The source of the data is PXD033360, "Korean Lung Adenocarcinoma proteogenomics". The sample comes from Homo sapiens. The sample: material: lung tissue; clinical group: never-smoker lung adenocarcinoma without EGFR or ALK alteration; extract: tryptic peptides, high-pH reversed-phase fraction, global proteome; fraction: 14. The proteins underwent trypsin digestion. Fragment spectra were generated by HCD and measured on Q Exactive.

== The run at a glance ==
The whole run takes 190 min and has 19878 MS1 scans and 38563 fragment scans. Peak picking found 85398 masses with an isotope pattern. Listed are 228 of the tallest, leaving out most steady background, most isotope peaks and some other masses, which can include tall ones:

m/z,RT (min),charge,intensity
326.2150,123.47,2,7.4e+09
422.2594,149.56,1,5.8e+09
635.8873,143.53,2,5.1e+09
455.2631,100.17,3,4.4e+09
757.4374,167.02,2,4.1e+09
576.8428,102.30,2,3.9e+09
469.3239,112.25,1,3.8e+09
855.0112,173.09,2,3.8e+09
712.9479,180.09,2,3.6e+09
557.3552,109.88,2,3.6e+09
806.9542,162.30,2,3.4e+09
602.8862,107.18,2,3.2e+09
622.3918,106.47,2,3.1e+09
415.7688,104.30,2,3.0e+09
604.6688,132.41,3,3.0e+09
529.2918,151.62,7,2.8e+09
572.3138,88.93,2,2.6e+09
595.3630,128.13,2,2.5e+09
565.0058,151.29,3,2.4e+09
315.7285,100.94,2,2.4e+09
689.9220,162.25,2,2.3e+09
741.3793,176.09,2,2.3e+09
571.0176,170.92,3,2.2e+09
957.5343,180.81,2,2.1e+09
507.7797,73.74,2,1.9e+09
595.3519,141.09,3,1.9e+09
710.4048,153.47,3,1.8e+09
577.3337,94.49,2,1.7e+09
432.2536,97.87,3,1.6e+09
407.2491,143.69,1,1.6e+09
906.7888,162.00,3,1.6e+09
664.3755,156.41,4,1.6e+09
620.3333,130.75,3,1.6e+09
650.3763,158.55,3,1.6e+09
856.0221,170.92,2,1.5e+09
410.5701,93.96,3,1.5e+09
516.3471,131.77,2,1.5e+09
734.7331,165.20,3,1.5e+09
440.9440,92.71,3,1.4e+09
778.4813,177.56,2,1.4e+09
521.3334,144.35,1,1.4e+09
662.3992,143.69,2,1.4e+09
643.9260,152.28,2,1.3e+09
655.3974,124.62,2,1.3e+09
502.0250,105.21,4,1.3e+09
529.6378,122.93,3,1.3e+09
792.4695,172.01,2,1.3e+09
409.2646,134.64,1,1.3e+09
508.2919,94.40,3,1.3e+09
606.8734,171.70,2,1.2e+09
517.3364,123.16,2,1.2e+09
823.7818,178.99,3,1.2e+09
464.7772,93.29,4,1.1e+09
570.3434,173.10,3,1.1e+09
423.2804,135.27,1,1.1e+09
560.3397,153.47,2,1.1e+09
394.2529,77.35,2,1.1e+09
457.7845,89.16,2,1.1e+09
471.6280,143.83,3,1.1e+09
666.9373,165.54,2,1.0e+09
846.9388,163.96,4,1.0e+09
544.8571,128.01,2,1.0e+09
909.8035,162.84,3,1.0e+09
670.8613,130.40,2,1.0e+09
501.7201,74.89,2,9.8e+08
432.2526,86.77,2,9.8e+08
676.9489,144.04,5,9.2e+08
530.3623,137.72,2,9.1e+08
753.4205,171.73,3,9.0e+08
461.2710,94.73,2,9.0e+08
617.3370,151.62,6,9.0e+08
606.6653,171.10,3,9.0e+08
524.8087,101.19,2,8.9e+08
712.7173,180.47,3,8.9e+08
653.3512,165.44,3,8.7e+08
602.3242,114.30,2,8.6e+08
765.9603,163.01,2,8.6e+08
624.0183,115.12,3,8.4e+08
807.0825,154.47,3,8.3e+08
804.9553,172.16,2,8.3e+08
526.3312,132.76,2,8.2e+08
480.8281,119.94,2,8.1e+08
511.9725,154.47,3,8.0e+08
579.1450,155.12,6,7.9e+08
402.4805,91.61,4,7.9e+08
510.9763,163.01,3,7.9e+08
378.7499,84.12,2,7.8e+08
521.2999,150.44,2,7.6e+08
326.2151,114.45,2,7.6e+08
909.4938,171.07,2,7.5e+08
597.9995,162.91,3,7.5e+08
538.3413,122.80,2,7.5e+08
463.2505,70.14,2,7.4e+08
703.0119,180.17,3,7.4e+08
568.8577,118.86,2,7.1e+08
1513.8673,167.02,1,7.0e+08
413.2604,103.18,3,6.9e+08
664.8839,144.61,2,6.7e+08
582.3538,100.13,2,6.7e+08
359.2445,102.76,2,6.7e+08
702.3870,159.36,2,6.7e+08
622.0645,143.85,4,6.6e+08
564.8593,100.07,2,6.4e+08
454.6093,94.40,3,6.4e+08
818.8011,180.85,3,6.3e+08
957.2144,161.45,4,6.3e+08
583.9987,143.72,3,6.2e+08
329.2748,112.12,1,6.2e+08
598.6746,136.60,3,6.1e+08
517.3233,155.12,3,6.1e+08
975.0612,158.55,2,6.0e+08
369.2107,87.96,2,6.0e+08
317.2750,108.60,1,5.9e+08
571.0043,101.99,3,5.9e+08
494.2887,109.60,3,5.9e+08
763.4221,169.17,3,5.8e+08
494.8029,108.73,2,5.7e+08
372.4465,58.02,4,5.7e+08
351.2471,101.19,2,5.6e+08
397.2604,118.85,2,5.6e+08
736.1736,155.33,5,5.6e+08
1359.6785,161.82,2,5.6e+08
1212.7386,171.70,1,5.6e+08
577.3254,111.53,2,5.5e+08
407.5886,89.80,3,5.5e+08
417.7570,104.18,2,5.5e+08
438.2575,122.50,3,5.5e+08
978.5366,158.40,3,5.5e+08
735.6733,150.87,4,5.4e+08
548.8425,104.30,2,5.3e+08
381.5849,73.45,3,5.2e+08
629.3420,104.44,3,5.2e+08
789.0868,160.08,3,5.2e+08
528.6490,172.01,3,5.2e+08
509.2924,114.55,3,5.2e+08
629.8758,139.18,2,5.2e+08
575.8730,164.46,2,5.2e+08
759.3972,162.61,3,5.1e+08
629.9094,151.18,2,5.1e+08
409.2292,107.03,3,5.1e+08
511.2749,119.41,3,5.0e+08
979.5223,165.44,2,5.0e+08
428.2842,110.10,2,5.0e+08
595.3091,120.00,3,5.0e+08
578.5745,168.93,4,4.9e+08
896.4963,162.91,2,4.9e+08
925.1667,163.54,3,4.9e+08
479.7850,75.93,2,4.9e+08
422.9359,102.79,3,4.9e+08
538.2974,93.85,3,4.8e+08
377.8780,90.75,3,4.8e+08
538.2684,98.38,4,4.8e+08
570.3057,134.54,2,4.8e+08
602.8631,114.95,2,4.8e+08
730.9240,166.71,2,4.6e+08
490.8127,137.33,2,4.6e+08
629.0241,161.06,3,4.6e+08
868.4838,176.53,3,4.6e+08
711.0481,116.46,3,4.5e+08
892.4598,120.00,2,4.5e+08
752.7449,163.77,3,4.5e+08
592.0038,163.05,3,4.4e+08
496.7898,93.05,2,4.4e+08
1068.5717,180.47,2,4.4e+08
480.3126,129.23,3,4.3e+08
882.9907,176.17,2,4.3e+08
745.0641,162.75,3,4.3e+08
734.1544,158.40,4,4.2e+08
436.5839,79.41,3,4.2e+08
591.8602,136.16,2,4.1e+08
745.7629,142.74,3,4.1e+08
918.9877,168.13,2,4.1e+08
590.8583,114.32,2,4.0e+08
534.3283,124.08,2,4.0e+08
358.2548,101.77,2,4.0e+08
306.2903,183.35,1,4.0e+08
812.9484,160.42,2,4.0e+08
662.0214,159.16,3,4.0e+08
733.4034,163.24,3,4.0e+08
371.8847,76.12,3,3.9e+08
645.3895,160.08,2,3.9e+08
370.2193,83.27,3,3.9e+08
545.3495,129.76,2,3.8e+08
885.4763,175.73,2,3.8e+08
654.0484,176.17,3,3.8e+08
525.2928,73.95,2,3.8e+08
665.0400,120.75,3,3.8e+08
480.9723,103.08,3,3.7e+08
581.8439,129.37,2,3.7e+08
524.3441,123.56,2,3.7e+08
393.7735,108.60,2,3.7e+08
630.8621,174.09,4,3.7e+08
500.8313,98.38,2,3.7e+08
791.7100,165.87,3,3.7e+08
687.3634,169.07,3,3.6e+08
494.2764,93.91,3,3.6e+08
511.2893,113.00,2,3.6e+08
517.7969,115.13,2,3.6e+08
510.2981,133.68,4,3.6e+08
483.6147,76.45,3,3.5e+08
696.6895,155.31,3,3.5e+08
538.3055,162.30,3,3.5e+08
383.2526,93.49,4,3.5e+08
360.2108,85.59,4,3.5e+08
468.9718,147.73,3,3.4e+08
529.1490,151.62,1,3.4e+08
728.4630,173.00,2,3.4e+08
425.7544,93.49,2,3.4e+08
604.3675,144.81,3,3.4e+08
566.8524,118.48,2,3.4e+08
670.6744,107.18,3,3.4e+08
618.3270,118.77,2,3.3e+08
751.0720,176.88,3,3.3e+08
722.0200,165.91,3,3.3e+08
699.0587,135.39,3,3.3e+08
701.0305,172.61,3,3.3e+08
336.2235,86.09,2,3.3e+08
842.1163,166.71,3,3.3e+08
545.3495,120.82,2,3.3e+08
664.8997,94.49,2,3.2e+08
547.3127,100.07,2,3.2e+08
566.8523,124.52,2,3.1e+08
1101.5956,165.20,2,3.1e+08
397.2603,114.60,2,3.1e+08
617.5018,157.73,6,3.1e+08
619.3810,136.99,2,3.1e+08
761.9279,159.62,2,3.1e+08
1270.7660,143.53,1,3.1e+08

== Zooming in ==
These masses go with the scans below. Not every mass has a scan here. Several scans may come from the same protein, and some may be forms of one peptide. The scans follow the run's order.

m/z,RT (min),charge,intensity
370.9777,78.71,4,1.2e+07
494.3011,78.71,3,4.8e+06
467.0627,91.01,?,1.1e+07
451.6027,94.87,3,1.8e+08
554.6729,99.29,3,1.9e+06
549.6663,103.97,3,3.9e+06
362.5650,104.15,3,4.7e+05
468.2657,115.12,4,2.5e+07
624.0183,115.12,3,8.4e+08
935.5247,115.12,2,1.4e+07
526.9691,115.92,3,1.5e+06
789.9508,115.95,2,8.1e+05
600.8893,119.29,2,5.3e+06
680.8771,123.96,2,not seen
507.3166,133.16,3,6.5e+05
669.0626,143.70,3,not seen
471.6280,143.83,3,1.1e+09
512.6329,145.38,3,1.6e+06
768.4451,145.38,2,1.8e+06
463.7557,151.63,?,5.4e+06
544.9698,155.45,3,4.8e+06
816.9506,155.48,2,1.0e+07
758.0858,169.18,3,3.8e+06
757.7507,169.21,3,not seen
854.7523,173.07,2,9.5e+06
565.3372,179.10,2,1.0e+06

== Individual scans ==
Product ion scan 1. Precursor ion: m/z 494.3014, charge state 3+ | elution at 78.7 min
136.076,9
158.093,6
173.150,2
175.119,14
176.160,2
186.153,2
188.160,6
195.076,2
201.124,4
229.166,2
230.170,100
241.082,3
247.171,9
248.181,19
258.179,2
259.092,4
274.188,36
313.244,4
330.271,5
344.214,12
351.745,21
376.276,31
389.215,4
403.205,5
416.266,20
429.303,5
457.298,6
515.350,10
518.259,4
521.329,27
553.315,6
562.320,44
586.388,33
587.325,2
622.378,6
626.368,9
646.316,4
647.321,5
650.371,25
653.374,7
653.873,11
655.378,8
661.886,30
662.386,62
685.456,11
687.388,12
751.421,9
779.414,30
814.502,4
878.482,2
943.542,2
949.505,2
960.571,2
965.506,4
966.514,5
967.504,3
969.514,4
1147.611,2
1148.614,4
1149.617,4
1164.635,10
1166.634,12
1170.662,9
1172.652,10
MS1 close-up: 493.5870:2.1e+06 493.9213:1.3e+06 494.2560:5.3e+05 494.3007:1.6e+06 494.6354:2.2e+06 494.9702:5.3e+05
Explained peaks: 136.076 (Y immonium); 230.170 (whole tag); 258.179 (y2-NH3++); 330.271 (a1); 351.745 (y4++); 376.276 (y1); 416.266 (y5++); 515.350 (y2-NH3); 521.329 (b2); 553.315 (b7++); 562.320 (y7++); 586.388 (y3-NH3); 622.378 (a3); 650.371 (b3); 685.456 (y4-NH3); 751.421 (a4); 779.414 (b4); 814.502 (y5-NH3); 878.482 (b5); 943.542 (y6-NH3); 960.571 (y6)
What it could be: {"K[TMT6plex]YEEVARK[TMT6plex]": "good, 90%", "[TMT6plex]-KYEEVARK[TMT6plex]": "speculative, 10%"}
Localization is not certain.
Source protein: Tropomyosin alpha-4 chain (TPM4, P67936) (or a close relative)

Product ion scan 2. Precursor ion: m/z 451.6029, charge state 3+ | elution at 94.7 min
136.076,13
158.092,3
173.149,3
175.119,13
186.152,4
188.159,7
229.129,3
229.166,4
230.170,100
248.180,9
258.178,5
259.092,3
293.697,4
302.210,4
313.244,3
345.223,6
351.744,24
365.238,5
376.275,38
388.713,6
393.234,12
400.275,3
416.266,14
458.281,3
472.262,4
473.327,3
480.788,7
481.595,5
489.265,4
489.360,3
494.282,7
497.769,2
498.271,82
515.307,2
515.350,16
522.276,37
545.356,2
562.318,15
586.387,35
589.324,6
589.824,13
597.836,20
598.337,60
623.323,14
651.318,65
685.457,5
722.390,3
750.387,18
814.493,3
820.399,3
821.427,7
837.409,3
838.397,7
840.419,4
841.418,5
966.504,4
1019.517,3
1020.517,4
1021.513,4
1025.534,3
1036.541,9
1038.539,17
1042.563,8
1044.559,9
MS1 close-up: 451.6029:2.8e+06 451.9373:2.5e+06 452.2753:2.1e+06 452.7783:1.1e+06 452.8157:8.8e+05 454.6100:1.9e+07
Compared with scan 1, the neutral mass is about 128.10 Da lighter. The peaks in common include scan 1's y1, y4++ and y5++. Shifted by that mass, divided by the ion's charge: that scan's b2 to 393.234 (b1 here), b3 to 522.276 (b2 here), b4 to 651.318 (b3 here), b5 to 750.387 (b4 here), b7++ to 489.265 (b6++ here).
Explained peaks: 136.076 (Y immonium); 230.170 (whole tag); 258.178 (y2-NH3++); 259.092 (EE internal); 293.697 (y3-NH3++); 302.210 (y3++); 351.744 (y4++); 365.238 (a1); 376.275 (y1); 393.234 (b1); 416.266 (y5++); 480.788 (y6++); 489.265 (b6++); 494.282 (a2); 515.350 (y2-NH3); 522.276 (b2); 586.387 (y3-NH3); 623.323 (a3); 651.318 (b3); 685.457 (y4-NH3); 722.390 (a4); 750.387 (b4); 814.493 (y5-NH3); 821.427 (b5)
What it could be: {"[TMT6plex]-YEEVARK[TMT6plex]": "firm, 99%"}
Source protein: Tropomyosin alpha-4 chain (TPM4, P67936) (or a close relative)

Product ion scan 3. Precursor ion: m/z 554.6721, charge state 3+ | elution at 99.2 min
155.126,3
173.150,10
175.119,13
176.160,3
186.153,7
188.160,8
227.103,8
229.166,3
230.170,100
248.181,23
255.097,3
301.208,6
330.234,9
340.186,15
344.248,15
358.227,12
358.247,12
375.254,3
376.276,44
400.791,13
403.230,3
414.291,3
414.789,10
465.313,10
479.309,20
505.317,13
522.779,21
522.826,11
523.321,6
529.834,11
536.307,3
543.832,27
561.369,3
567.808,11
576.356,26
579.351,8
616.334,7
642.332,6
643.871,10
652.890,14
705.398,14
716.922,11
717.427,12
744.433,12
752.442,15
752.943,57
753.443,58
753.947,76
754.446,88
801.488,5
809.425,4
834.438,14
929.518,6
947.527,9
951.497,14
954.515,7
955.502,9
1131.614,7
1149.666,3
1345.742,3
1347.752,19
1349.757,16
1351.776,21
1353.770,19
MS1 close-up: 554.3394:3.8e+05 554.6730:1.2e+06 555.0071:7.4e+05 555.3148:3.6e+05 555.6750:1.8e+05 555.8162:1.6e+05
Explained peaks: 230.170 (whole tag); 330.234 (a1); 358.227 (b1); 358.247 (b2++); 376.276 (y1); 414.789 (b3++); 479.309 (b4++); 505.317 (y2); 543.832 (b5++); 576.356 (y3); 579.351 (b6++); 643.871 (b7++); 652.890 (y7++); 705.398 (y4); 834.438 (y5); 929.518 (y6-H2O); 947.527 (y6)
What it could be: {"[TMT6plex]-QK[TMT6plex]LEEAEK[TMT6plex]": "firm, 99%"}
Source protein: Tropomyosin alpha-4 chain (TPM4, P67936) (or a close relative)

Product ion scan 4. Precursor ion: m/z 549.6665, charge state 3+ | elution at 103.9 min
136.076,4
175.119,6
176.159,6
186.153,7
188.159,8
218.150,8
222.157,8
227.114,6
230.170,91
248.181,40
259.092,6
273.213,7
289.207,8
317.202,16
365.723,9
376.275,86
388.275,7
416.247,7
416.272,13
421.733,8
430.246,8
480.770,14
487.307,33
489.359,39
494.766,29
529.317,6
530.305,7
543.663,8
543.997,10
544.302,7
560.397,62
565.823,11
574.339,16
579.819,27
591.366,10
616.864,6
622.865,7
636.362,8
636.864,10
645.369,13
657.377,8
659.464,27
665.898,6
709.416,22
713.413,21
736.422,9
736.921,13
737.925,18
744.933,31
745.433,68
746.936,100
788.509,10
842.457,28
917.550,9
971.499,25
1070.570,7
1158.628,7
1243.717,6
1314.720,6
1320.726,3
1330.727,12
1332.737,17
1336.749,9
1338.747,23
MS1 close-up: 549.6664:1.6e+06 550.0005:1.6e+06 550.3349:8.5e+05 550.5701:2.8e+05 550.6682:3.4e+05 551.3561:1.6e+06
Explained peaks: 230.170 (whole tag); 259.092 (EE internal); 289.207 (a1); 317.202 (b1); 365.723 (b5++); 376.275 (y1); 388.275 (a2); 416.272 (b2); 421.733 (b6-NH3++); 430.246 (b6++); 487.307 (b3); 489.359 (y2); 494.766 (b7++); 543.663 (precursor-H2O+++); 543.997 (precursor-H2O+++ isotope); 544.302 (b8++); 560.397 (y3); 574.339 (b4); 579.819 (b9++); 636.362 (b10++); 636.864 (b10++ isotope); 659.464 (y4); 665.898 (y10++); 713.413 (b5-NH3); 788.509 (y5); 842.457 (b6-NH3); 917.550 (y6); 971.499 (b7-NH3); 1070.570 (b8-NH3); 1158.628 (b9)
What it could be: {"[TMT6plex]-SVASREEVAIK[TMT6plex]": "firm, 99%"}
Source protein: Histidine--tRNA ligase, mitochondrial (HARS2, P49590)

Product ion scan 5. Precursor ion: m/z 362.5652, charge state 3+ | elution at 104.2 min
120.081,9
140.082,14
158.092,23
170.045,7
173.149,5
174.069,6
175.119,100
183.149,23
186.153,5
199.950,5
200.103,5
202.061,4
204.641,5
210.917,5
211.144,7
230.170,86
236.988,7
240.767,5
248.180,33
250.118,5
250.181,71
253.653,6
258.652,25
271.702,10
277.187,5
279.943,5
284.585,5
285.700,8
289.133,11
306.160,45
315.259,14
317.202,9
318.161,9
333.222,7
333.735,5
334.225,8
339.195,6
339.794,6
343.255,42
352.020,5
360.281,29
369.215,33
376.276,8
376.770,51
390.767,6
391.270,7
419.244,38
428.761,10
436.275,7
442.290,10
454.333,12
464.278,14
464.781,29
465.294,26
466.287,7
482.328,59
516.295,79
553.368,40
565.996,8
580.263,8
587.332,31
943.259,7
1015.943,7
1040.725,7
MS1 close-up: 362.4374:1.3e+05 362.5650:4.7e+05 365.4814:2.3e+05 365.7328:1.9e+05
Explained peaks: 158.092 (y1-NH3); 175.119 (y1); 183.149 (PI-CO internal); 211.144 (PI internal); 230.170 (whole tag); 250.181 (b2++); 258.652 (y4++); 277.187 (b3-NH3++); 285.700 (b3++); 289.133 (y2-NH3); 306.160 (y2); 315.259 (a1); 334.225 (b4++); 343.255 (b1); 390.767 (b5++); 419.244 (y3); 482.328 (b2-NH3); 516.295 (y4); 553.368 (b3-NH3); 587.332 (y5)
What it could be: {"[TMT6plex]-IRAPIMR": "firm, 99%"}
Source protein: Nuclear pore membrane glycoprotein 210 (NUP210, Q8TEM1)

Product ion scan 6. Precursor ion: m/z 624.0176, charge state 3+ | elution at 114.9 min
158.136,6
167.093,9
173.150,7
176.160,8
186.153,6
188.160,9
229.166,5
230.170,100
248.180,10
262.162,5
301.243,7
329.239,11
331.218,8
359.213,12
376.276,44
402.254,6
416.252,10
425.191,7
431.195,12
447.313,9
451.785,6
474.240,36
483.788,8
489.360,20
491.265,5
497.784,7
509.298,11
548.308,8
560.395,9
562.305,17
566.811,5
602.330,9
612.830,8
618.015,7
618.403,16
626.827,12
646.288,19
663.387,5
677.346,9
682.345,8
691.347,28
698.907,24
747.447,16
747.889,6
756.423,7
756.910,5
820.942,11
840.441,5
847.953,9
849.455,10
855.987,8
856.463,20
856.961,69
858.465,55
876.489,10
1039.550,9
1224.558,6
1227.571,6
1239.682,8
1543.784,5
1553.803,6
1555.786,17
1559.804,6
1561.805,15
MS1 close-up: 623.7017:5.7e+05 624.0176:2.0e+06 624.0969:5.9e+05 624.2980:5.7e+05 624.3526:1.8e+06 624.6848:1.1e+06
Explained peaks: 230.170 (whole tag); 331.218 (a1); 359.213 (b1); 376.276 (y1); 416.252 (b3++); 474.240 (b2); 489.360 (y2); 497.784 (b4++); 562.305 (b5++); 618.015 (precursor-H2O+++); 618.403 (y3); 626.827 (b6++); 682.345 (b7-H2O++); 691.347 (b7++); 698.907 (y7++); 747.447 (y4); 747.889 (b8++); 756.423 (y8++); 876.489 (y5); 1039.550 (y6)
What it could be: {"[TMT6plex]-EDK[TMT6plex]YEEEIK[TMT6plex]": "firm, 99%"}
Source protein: Tropomyosin alpha-4 chain (TPM4, P67936) (or a close relative)

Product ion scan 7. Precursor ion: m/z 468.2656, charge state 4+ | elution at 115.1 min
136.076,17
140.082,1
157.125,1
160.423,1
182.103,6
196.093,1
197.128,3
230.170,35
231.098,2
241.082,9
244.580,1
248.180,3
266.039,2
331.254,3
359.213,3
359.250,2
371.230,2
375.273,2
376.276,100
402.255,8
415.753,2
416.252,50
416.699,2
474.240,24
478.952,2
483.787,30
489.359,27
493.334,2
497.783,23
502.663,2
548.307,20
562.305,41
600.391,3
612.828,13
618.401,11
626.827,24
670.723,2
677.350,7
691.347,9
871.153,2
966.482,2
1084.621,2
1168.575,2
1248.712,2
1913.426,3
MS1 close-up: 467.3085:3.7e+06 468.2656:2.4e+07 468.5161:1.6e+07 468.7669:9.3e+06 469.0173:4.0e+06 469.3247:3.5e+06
Same neutral mass as scan 6, at another charge and at about the same time. Shared peaks include scan 6's b3++, b4++, b5++, b6++, b7++, y1, y2 and y3.
Explained peaks: 136.076 (Y immonium); 230.170 (whole tag); 359.213 (b1); 359.250 (y1-NH3); 376.276 (y1); 416.252 (b3++); 474.240 (b2); 489.359 (y2); 497.783 (b4++); 562.305 (b5++); 600.391 (y3-H2O); 618.401 (y3); 626.827 (b6++); 691.347 (b7++)
What it could be: {"[TMT6plex]-EDK[TMT6plex]YEEEIK[TMT6plex]": "firm, 99%"}
Source protein: Tropomyosin alpha-4 chain (TPM4, P67936) (or a close relative)

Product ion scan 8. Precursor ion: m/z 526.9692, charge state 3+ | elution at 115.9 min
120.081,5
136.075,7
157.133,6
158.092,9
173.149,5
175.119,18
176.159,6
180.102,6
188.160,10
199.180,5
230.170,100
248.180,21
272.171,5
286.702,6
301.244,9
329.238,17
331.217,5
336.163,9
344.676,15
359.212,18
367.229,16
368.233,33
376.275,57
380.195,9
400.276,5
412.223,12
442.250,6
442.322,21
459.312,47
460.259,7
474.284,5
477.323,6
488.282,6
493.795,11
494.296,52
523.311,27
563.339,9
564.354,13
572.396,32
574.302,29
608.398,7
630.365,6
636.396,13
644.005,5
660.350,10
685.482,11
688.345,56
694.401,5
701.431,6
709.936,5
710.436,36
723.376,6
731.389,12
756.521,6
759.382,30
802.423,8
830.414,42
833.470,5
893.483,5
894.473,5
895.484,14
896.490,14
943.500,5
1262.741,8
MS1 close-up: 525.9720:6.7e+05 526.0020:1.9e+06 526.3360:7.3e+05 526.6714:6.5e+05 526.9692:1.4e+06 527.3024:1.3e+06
Explained peaks: 230.170 (whole tag); 331.217 (a1); 359.212 (b1); 376.275 (y1); 442.250 (b2-H2O); 459.312 (y2-CH4SO); 460.259 (b2); 523.311 (y2); 572.396 (y3-CH4SO); 574.302 (b3); 636.396 (y3); 660.350 (a4); 685.482 (y4-CH4SO); 688.345 (b4); 731.389 (a5); 756.521 (y5-CH4SO); 759.382 (b5); 802.423 (a6); 830.414 (b6); 943.500 (b7)
What it could be: {"[TMT6plex]-ETNNAAIIM[Oxidation]K[TMT6plex]": "firm, 99%"}
Source protein: Glia maturation factor beta (GMFB, P60983)

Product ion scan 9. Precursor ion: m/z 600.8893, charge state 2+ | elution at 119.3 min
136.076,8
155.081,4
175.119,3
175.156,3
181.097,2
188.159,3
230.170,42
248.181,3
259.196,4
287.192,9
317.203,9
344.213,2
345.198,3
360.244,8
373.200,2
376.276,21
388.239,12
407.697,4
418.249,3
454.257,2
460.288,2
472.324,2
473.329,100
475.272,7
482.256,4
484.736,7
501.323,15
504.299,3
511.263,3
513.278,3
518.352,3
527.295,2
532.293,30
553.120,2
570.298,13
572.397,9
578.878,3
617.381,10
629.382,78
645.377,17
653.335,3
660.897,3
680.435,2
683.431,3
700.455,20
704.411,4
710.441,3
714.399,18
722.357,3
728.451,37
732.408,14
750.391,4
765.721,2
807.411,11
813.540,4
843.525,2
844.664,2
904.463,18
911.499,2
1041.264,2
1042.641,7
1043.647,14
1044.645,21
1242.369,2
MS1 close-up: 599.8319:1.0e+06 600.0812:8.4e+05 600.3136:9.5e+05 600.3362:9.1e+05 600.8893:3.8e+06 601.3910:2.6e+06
Explained peaks: 230.170 (whole tag); 259.196 (a1); 287.192 (b1); 360.244 (a2); 376.276 (y1); 388.239 (b2); 473.329 (y2); 501.323 (b3); 572.397 (y3); 629.382 (b4); 683.431 (y4-NH3); 700.455 (y4); 710.441 (b5-H2O); 728.451 (b5); 813.540 (y5)
What it could be: {"[TMT6plex]-GTLQVPK[TMT6plex]": "firm, 99%"}
Source protein: Oxysterol-binding protein-related protein 3 (OSBPL3, Q9H4L5)

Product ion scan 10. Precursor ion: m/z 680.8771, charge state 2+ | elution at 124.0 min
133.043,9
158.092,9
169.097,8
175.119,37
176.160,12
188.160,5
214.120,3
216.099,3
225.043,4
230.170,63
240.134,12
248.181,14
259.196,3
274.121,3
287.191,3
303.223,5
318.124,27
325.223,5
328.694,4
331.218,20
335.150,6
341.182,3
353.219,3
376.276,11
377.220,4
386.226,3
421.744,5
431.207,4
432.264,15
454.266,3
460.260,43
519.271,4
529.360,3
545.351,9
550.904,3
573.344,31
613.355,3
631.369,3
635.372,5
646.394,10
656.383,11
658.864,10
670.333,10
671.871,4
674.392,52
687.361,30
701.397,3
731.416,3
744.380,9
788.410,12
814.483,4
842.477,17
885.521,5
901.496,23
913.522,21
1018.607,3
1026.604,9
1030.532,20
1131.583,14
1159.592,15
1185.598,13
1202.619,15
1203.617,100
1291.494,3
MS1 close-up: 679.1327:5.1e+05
Explained peaks: 133.043 (C(cam) immonium); 158.092 (y1-NH3); 169.097 (PA internal); 175.119 (y1); 230.170 (whole tag); 240.134 (PAA internal); 274.121 (IC[Carbamidomethyl] internal); 303.223 (a1); 318.124 (y2-NH3); 331.218 (b1); 335.150 (y2); 341.182 (TPAA internal); 353.219 (PAAI internal); 431.207 (y3-NH3); 432.264 (a2); 460.260 (b2); 519.271 (y4); 545.351 (a3); 573.344 (b3); 646.394 (a4); 656.383 (b4-H2O); 670.333 (y6-NH3); 671.871 (precursor-H2O++); 674.392 (b4); 687.361 (y6); 788.410 (y7); 814.483 (a6); 842.477 (b6); 885.521 (a7); 901.496 (y8); 913.522 (b7); 1026.604 (b8); 1030.532 (y9)
What it could be: {"[TMT6plex]-TELTPAAIC[Carbamidomethyl]R": "firm, 99%"}
Source protein: Mucin-3A (MUC3A, Q02505)

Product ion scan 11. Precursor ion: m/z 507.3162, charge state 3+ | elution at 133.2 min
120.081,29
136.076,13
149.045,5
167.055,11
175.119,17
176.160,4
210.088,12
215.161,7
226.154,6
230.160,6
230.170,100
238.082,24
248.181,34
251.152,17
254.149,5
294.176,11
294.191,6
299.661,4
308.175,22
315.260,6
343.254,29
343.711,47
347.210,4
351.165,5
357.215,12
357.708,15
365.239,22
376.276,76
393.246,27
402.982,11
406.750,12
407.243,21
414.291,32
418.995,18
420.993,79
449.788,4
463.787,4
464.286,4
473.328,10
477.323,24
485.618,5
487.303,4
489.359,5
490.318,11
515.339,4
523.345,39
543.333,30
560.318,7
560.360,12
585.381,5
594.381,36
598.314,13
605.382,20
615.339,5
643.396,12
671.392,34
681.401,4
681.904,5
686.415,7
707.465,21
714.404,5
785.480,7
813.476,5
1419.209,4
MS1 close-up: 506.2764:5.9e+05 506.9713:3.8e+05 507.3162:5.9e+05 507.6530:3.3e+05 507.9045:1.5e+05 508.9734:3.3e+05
Explained peaks: 120.081 (F immonium); 230.170 (whole tag); 251.152 (b2++); 299.661 (b3-NH3++); 308.175 (b3++); 357.708 (b4++); 376.276 (y1); 407.243 (b5++); 463.787 (b6++); 464.286 (b6++ isotope); 523.345 (y2); 594.381 (y3); 598.314 (b3-NH3); 615.339 (b3); 686.415 (a4); 707.465 (y4); 714.404 (b4); 785.480 (a5); 813.476 (b5)
What it could be: {"[TMT6plex]-RDNVVLAFK[TMT6plex]": "firm, 99%"}
Source protein: Probable ATP-dependent RNA helicase DDX60-like (DDX60L, Q5H9U9)

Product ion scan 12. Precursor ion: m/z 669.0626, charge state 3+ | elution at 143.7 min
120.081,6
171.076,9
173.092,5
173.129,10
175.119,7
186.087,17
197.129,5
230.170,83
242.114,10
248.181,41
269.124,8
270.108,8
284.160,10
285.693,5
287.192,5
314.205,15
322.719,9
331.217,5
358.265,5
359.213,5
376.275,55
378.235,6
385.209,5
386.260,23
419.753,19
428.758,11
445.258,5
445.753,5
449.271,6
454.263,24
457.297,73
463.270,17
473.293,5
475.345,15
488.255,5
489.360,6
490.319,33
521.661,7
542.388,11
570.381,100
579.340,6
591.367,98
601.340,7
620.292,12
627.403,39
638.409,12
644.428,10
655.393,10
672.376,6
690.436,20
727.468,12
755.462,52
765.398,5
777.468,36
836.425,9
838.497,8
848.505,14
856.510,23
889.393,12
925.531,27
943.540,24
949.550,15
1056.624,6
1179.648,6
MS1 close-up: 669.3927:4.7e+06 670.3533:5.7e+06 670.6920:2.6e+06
Explained peaks: 173.092 (TA internal); 186.087 (GQ internal); 230.170 (whole tag); 287.192 (b1); 358.265 (a2); 376.275 (y1); 386.260 (b2); 457.297 (b3); 473.293 (y2-NH3); 490.319 (y2); 542.388 (a4); 570.381 (b4); 591.367 (y3); 627.403 (b5); 690.436 (y4); 727.468 (a6); 755.462 (b6); 777.468 (y5); 838.497 (b7-H2O); 848.505 (y6); 856.510 (b7); 925.531 (b8-H2O); 943.540 (b8); 949.550 (y7); 1056.624 (b9)
What it could be: {"[TMT6plex]-GVAIGQTSLTASVTNK[TMT6plex]": "firm, 99%"}
Source protein: Nuclear pore membrane glycoprotein 210 (NUP210, Q8TEM1)

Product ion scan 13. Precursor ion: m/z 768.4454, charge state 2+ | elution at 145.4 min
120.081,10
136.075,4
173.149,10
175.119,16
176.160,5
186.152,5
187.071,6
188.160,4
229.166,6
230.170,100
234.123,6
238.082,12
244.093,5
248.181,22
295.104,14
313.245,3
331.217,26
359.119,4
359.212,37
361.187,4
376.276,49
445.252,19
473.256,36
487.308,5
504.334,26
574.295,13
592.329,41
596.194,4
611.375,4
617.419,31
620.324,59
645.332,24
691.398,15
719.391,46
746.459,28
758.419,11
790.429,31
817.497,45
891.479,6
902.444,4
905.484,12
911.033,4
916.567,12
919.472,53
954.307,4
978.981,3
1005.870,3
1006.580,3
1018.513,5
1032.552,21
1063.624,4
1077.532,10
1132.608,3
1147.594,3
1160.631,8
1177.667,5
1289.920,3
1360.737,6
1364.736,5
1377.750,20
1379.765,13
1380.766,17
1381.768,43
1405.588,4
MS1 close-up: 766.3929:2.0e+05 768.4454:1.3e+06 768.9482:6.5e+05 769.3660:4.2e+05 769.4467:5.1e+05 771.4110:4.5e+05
Explained peaks: 120.081 (F immonium); 230.170 (whole tag); 331.217 (a1); 359.212 (b1); 361.187 (NFV internal); 376.276 (y1); 473.256 (b2); 487.308 (y2-NH3); 504.334 (y2); 592.329 (a3); 617.419 (y3); 620.324 (b3); 691.398 (a4); 719.391 (b4); 746.459 (y4); 790.429 (b5); 817.497 (y5); 891.479 (a6); 902.444 (b6-NH3); 916.567 (y6); 919.472 (b6); 1032.552 (b7); 1063.624 (y7); 1177.667 (y8)
What it could be: {"[TMT6plex]-ENFVAEIQK[TMT6plex]": "firm, 99%"}
Source protein: Histidine--tRNA ligase, mitochondrial (HARS2, P49590)

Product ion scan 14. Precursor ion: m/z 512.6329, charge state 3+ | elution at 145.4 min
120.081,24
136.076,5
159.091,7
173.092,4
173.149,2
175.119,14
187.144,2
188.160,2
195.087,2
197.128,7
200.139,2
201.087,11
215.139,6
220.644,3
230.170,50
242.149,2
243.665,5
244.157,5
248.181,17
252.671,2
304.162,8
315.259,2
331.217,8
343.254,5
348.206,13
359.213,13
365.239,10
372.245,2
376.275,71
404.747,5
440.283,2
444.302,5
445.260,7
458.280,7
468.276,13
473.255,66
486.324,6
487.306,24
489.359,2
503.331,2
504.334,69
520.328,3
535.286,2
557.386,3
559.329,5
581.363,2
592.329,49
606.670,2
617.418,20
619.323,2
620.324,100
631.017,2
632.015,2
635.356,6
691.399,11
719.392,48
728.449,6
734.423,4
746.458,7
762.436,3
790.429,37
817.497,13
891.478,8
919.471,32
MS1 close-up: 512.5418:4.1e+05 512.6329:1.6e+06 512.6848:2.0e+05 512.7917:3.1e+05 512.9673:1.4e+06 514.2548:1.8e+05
Same neutral mass as scan 13, in a different charge state and at about the same time. Recurring here: scan 13's b4, b5, b6, y1, y2, y3, y4 and y5.
Explained peaks: 120.081 (F immonium); 173.092 (AE-CO internal); 201.087 (AE internal); 230.170 (whole tag); 242.149 (IQ internal); 244.157 (y2-NH3++); 252.671 (y2++); 331.217 (a1); 359.213 (b1); 376.275 (y1); 445.260 (a2); 473.255 (b2); 486.324 (y2-H2O); 487.306 (y2-NH3); 504.334 (y2); 592.329 (a3); 617.418 (y3); 620.324 (b3); 691.399 (a4); 719.392 (b4); 728.449 (y4-H2O); 746.458 (y4); 762.436 (a5); 790.429 (b5); 817.497 (y5); 891.478 (a6); 919.471 (b6)
What it could be: {"[TMT6plex]-ENFVAEIQK[TMT6plex]": "firm, 99%"}
Source protein: Histidine--tRNA ligase, mitochondrial (HARS2, P49590)

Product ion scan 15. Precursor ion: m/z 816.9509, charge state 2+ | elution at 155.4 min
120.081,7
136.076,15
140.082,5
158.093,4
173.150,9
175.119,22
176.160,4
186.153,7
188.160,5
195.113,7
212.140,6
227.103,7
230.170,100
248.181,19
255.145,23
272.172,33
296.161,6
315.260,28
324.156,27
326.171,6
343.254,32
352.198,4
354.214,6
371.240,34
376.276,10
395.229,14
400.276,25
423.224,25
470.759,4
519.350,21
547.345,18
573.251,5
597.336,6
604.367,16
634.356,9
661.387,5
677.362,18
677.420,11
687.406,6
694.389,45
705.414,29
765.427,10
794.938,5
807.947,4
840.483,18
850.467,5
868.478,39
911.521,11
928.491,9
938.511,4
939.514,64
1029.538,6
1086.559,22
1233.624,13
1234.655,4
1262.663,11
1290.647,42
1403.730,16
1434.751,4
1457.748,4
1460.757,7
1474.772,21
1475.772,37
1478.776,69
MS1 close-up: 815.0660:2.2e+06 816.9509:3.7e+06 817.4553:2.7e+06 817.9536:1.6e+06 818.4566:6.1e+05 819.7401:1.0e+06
Explained peaks: 120.081 (F immonium); 136.076 (Y immonium); 158.093 (y1-NH3); 175.119 (y1); 195.113 (PP internal); 227.103 (PE internal); 230.170 (whole tag); 255.145 (y2-NH3); 272.172 (y2); 315.260 (a1); 324.156 (PPE internal); 326.171 (PEV internal); 343.254 (b1); 354.214 (y3-NH3); 371.240 (y3); 400.276 (b2); 423.224 (PPEV internal); 519.350 (a3); 547.345 (b3); 597.336 (y5); 604.367 (b4); 677.362 (y6-NH3); 677.420 (a5); 687.406 (b5-H2O); 694.389 (y6); 705.414 (b5); 765.427 (y7); 807.947 (precursor-H2O++); 840.483 (a6); 850.467 (b6-H2O); 868.478 (b6); 911.521 (a7); 928.491 (y8); 939.514 (b7); 1029.538 (y9); 1086.559 (y10); 1233.624 (y11); 1262.663 (b10); 1290.647 (y12)
What it could be: {"[TMT6plex]-LGFGTYAPPEVPR": "firm, 99%"}
Source protein: Aldo-keto reductase family 1 member C3 (AKR1C3, P42330) (or a close relative)

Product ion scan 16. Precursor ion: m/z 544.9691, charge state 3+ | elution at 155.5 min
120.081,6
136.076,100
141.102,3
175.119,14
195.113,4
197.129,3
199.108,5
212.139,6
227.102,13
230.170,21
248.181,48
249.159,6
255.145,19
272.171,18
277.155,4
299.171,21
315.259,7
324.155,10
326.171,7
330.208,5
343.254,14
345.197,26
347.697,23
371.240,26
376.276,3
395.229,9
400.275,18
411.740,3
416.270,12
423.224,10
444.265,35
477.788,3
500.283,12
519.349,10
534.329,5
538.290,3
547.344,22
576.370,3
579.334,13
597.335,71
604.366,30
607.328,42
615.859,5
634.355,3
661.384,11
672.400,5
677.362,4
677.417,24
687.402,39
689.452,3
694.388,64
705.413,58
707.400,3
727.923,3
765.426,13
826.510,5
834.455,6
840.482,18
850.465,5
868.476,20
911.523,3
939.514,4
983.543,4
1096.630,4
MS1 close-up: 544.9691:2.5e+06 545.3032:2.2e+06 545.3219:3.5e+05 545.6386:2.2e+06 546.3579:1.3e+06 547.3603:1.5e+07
The same neutral mass as scan 15, in a different charge state and at about the same time. Recurring here: scan 15's b6, b7, y1, y2, y3, y5, y6 and y7.
Explained peaks: 120.081 (F immonium); 136.076 (Y immonium); 175.119 (y1); 195.113 (PP internal); 197.129 (VP internal); 199.108 (PE-CO internal); 227.102 (PE internal); 230.170 (whole tag); 255.145 (y2-NH3); 272.171 (y2); 299.171 (y5++); 315.259 (a1); 324.155 (PPE internal); 326.171 (PEV internal); 343.254 (b1); 347.697 (y6++); 371.240 (y3); 400.275 (b2); 423.224 (PPEV internal); 500.283 (y4); 519.349 (a3); 547.344 (b3); 576.370 (a4); 597.335 (y5); 604.366 (b4); 677.362 (y6-NH3); 677.417 (a5); 687.402 (b5-H2O); 694.388 (y6); 705.413 (b5); 765.426 (y7); 840.482 (a6); 850.465 (b6-H2O); 868.476 (b6); 911.523 (a7); 939.514 (b7)
What it could be: {"[TMT6plex]-LGFGTYAPPEVPR": "firm, 99%"}
Source protein: Aldo-keto reductase family 1 member C3 (AKR1C3, P42330) (or a close relative)

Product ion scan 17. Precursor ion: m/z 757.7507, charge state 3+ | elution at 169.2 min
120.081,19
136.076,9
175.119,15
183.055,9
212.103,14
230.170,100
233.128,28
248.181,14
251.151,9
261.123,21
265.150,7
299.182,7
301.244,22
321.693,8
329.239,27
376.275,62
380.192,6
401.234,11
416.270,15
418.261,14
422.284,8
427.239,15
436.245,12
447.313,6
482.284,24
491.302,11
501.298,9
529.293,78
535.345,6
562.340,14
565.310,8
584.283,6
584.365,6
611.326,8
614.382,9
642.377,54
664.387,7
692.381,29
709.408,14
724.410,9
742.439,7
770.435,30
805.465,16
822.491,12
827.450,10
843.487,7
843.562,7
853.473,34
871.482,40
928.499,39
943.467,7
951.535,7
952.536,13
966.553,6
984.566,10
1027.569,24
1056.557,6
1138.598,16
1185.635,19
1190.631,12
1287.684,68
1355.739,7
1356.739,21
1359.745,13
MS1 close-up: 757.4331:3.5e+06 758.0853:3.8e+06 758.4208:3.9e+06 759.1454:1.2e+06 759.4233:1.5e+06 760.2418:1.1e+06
Explained peaks: 120.081 (F immonium); 136.076 (Y immonium); 175.119 (y1); 230.170 (whole tag); 233.128 (PY-CO internal); 251.151 (HI internal); 261.123 (PY internal); 380.192 (LEH internal); 401.234 (b2); 427.239 (y7-H2O++); 436.245 (y7++); 482.284 (y4); 501.298 (a3); 529.293 (b3); 611.326 (y5); 614.382 (a4); 642.377 (b4); 692.381 (y12-NH3++); 724.410 (y6); 742.439 (a5); 770.435 (b5); 843.487 (a6); 853.473 (b6-H2O); 871.482 (b6); 928.499 (y8); 966.553 (b7-H2O); 984.566 (b7); 1027.569 (y9); 1190.631 (y10); 1287.684 (y11)
What it could be: {"[TMT6plex]-GNQLQTLPYVGFLEHIGR": "firm, 99%"}
Source protein: SLIT and NTRK-like protein 6 (SLITRK6, Q9H5Y7)

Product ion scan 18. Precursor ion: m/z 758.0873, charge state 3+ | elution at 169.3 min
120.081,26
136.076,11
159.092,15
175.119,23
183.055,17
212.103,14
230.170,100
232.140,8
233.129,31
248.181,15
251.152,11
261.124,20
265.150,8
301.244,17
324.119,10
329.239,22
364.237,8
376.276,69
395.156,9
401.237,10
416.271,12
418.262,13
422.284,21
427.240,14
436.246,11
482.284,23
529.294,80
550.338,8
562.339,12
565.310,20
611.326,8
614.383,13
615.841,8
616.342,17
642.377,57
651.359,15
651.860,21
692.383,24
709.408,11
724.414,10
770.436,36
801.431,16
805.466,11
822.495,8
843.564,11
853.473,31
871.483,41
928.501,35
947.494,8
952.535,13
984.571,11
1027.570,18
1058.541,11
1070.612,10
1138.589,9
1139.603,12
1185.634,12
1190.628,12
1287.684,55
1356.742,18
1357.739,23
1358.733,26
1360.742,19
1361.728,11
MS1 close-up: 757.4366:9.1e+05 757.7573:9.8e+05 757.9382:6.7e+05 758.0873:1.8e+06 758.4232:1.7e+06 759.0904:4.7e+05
Explained peaks: 120.081 (F immonium); 136.076 (Y immonium); 175.119 (y1); 230.170 (whole tag); 232.140 (y2); 233.129 (PY-CO internal); 251.152 (HI internal); 261.124 (PY internal); 401.237 (b2); 427.240 (y7-H2O++); 436.246 (y7++); 482.284 (y4); 529.294 (b3); 611.326 (y5); 614.383 (a4); 642.377 (b4); 724.414 (y6); 770.436 (b5); 853.473 (b6-H2O); 871.483 (b6); 928.501 (y8); 984.571 (b7); 1027.570 (y9); 1190.628 (y10); 1287.684 (y11)
What it could be: {"[TMT6plex]-GNQLQTLPYVGFLEHIGR at M+1": "firm, 99%"}
Source protein: SLIT and NTRK-like protein 6 (SLITRK6, Q9H5Y7)

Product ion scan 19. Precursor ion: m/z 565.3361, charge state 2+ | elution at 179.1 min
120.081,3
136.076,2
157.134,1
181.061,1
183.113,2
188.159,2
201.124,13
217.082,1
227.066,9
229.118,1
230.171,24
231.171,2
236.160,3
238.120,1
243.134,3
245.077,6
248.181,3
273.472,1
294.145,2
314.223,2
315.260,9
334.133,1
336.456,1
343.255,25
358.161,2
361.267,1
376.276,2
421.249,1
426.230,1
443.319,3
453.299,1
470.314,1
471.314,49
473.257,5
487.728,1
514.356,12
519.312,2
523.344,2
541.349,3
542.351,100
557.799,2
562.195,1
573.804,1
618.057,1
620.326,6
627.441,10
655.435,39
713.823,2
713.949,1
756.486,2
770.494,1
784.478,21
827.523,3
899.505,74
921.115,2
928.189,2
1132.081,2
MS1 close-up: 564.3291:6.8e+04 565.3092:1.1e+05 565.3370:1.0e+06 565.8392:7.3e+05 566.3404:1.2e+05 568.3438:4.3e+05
Explained peaks: 201.124 (DL-CO internal); 217.082 (ED-CO internal); 227.066 (ED-H2O internal); 229.118 (DL internal); 230.171 (whole tag); 231.171 (y2); 243.134 (IE internal); 245.077 (ED internal); 315.260 (a1); 343.255 (b1); 358.161 (IED internal); 443.319 (a2); 453.299 (b2-H2O); 471.314 (b2); 514.356 (a3); 542.351 (b3); 627.441 (a4); 655.435 (b4); 756.486 (a5); 784.478 (b5); 899.505 (b6)
What it could be: {"[TMT6plex]-LQAIEDLV": "firm, 98%"}
Source protein: Carnitine O-acetyltransferase (CRAT, P43155)

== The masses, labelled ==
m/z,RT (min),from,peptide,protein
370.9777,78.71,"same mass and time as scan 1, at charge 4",K[TMT6plex]YEEVARK[TMT6plex] (site uncertain),TPM4 (or a close relative)
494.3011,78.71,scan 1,K[TMT6plex]YEEVARK[TMT6plex] (site uncertain),TPM4 (or a close relative)
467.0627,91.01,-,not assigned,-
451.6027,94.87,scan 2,[TMT6plex]-YEEVARK[TMT6plex],TPM4 (or a close relative)
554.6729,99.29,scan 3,[TMT6plex]-QK[TMT6plex]LEEAEK[TMT6plex],TPM4 (or a close relative)
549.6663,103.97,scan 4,[TMT6plex]-SVASREEVAIK[TMT6plex],HARS2
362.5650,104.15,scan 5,[TMT6plex]-IRAPIMR,NUP210
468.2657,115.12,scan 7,[TMT6plex]-EDK[TMT6plex]YEEEIK[TMT6plex],TPM4 (or a close relative)
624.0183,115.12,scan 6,[TMT6plex]-EDK[TMT6plex]YEEEIK[TMT6plex],TPM4 (or a close relative)
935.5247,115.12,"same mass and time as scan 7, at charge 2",[TMT6plex]-EDK[TMT6plex]YEEEIK[TMT6plex],TPM4 (or a close relative)
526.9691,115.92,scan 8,[TMT6plex]-ETNNAAIIM[Oxidation]K[TMT6plex],GMFB
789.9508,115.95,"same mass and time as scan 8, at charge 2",[TMT6plex]-ETNNAAIIM[Oxidation]K[TMT6plex],GMFB
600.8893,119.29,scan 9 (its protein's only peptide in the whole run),[TMT6plex]-GTLQVPK[TMT6plex],OSBPL3 (rests on one peptide)
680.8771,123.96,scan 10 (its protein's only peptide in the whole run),[TMT6plex]-TELTPAAIC[Carbamidomethyl]R,MUC3A (rests on one peptide)
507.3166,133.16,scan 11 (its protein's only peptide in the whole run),[TMT6plex]-RDNVVLAFK[TMT6plex],DDX60L (rests on one peptide)
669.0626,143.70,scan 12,[TMT6plex]-GVAIGQTSLTASVTNK[TMT6plex],NUP210
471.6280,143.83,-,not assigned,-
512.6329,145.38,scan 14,[TMT6plex]-ENFVAEIQK[TMT6plex],HARS2
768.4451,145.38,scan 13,[TMT6plex]-ENFVAEIQK[TMT6plex],HARS2
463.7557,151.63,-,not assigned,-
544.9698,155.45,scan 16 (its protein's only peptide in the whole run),[TMT6plex]-LGFGTYAPPEVPR,AKR1C3 (or a close relative) (rests on one peptide)
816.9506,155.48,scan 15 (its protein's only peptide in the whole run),[TMT6plex]-LGFGTYAPPEVPR,AKR1C3 (or a close relative) (rests on one peptide)
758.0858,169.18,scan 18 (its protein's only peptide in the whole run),[TMT6plex]-GNQLQTLPYVGFLEHIGR at M+1,SLITRK6 (rests on one peptide)
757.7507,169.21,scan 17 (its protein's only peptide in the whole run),[TMT6plex]-GNQLQTLPYVGFLEHIGR,SLITRK6 (rests on one peptide)
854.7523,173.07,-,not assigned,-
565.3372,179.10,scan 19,[TMT6plex]-LQAIEDLV,CRAT

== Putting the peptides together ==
- Scans 1, 2, 3, 6 and 7: 4 peptides of Tropomyosin alpha-4 chain (TPM4, P67936). These scans cover residues 75-82, 125-132 and 182-190 of its 248 residues. Each could also come from a close relative.
- Scans 4, 13 and 14: 2 peptides of Histidine--tRNA ligase, mitochondrial (HARS2, P49590). These scans cover residues 481-491 and 493-501 of its 506 residues.
- Scans 5 and 12: 2 peptides of Nuclear pore membrane glycoprotein 210 (NUP210, Q8TEM1). These scans cover residues 1048-1063 and 1172-1178 of its 1887 residues.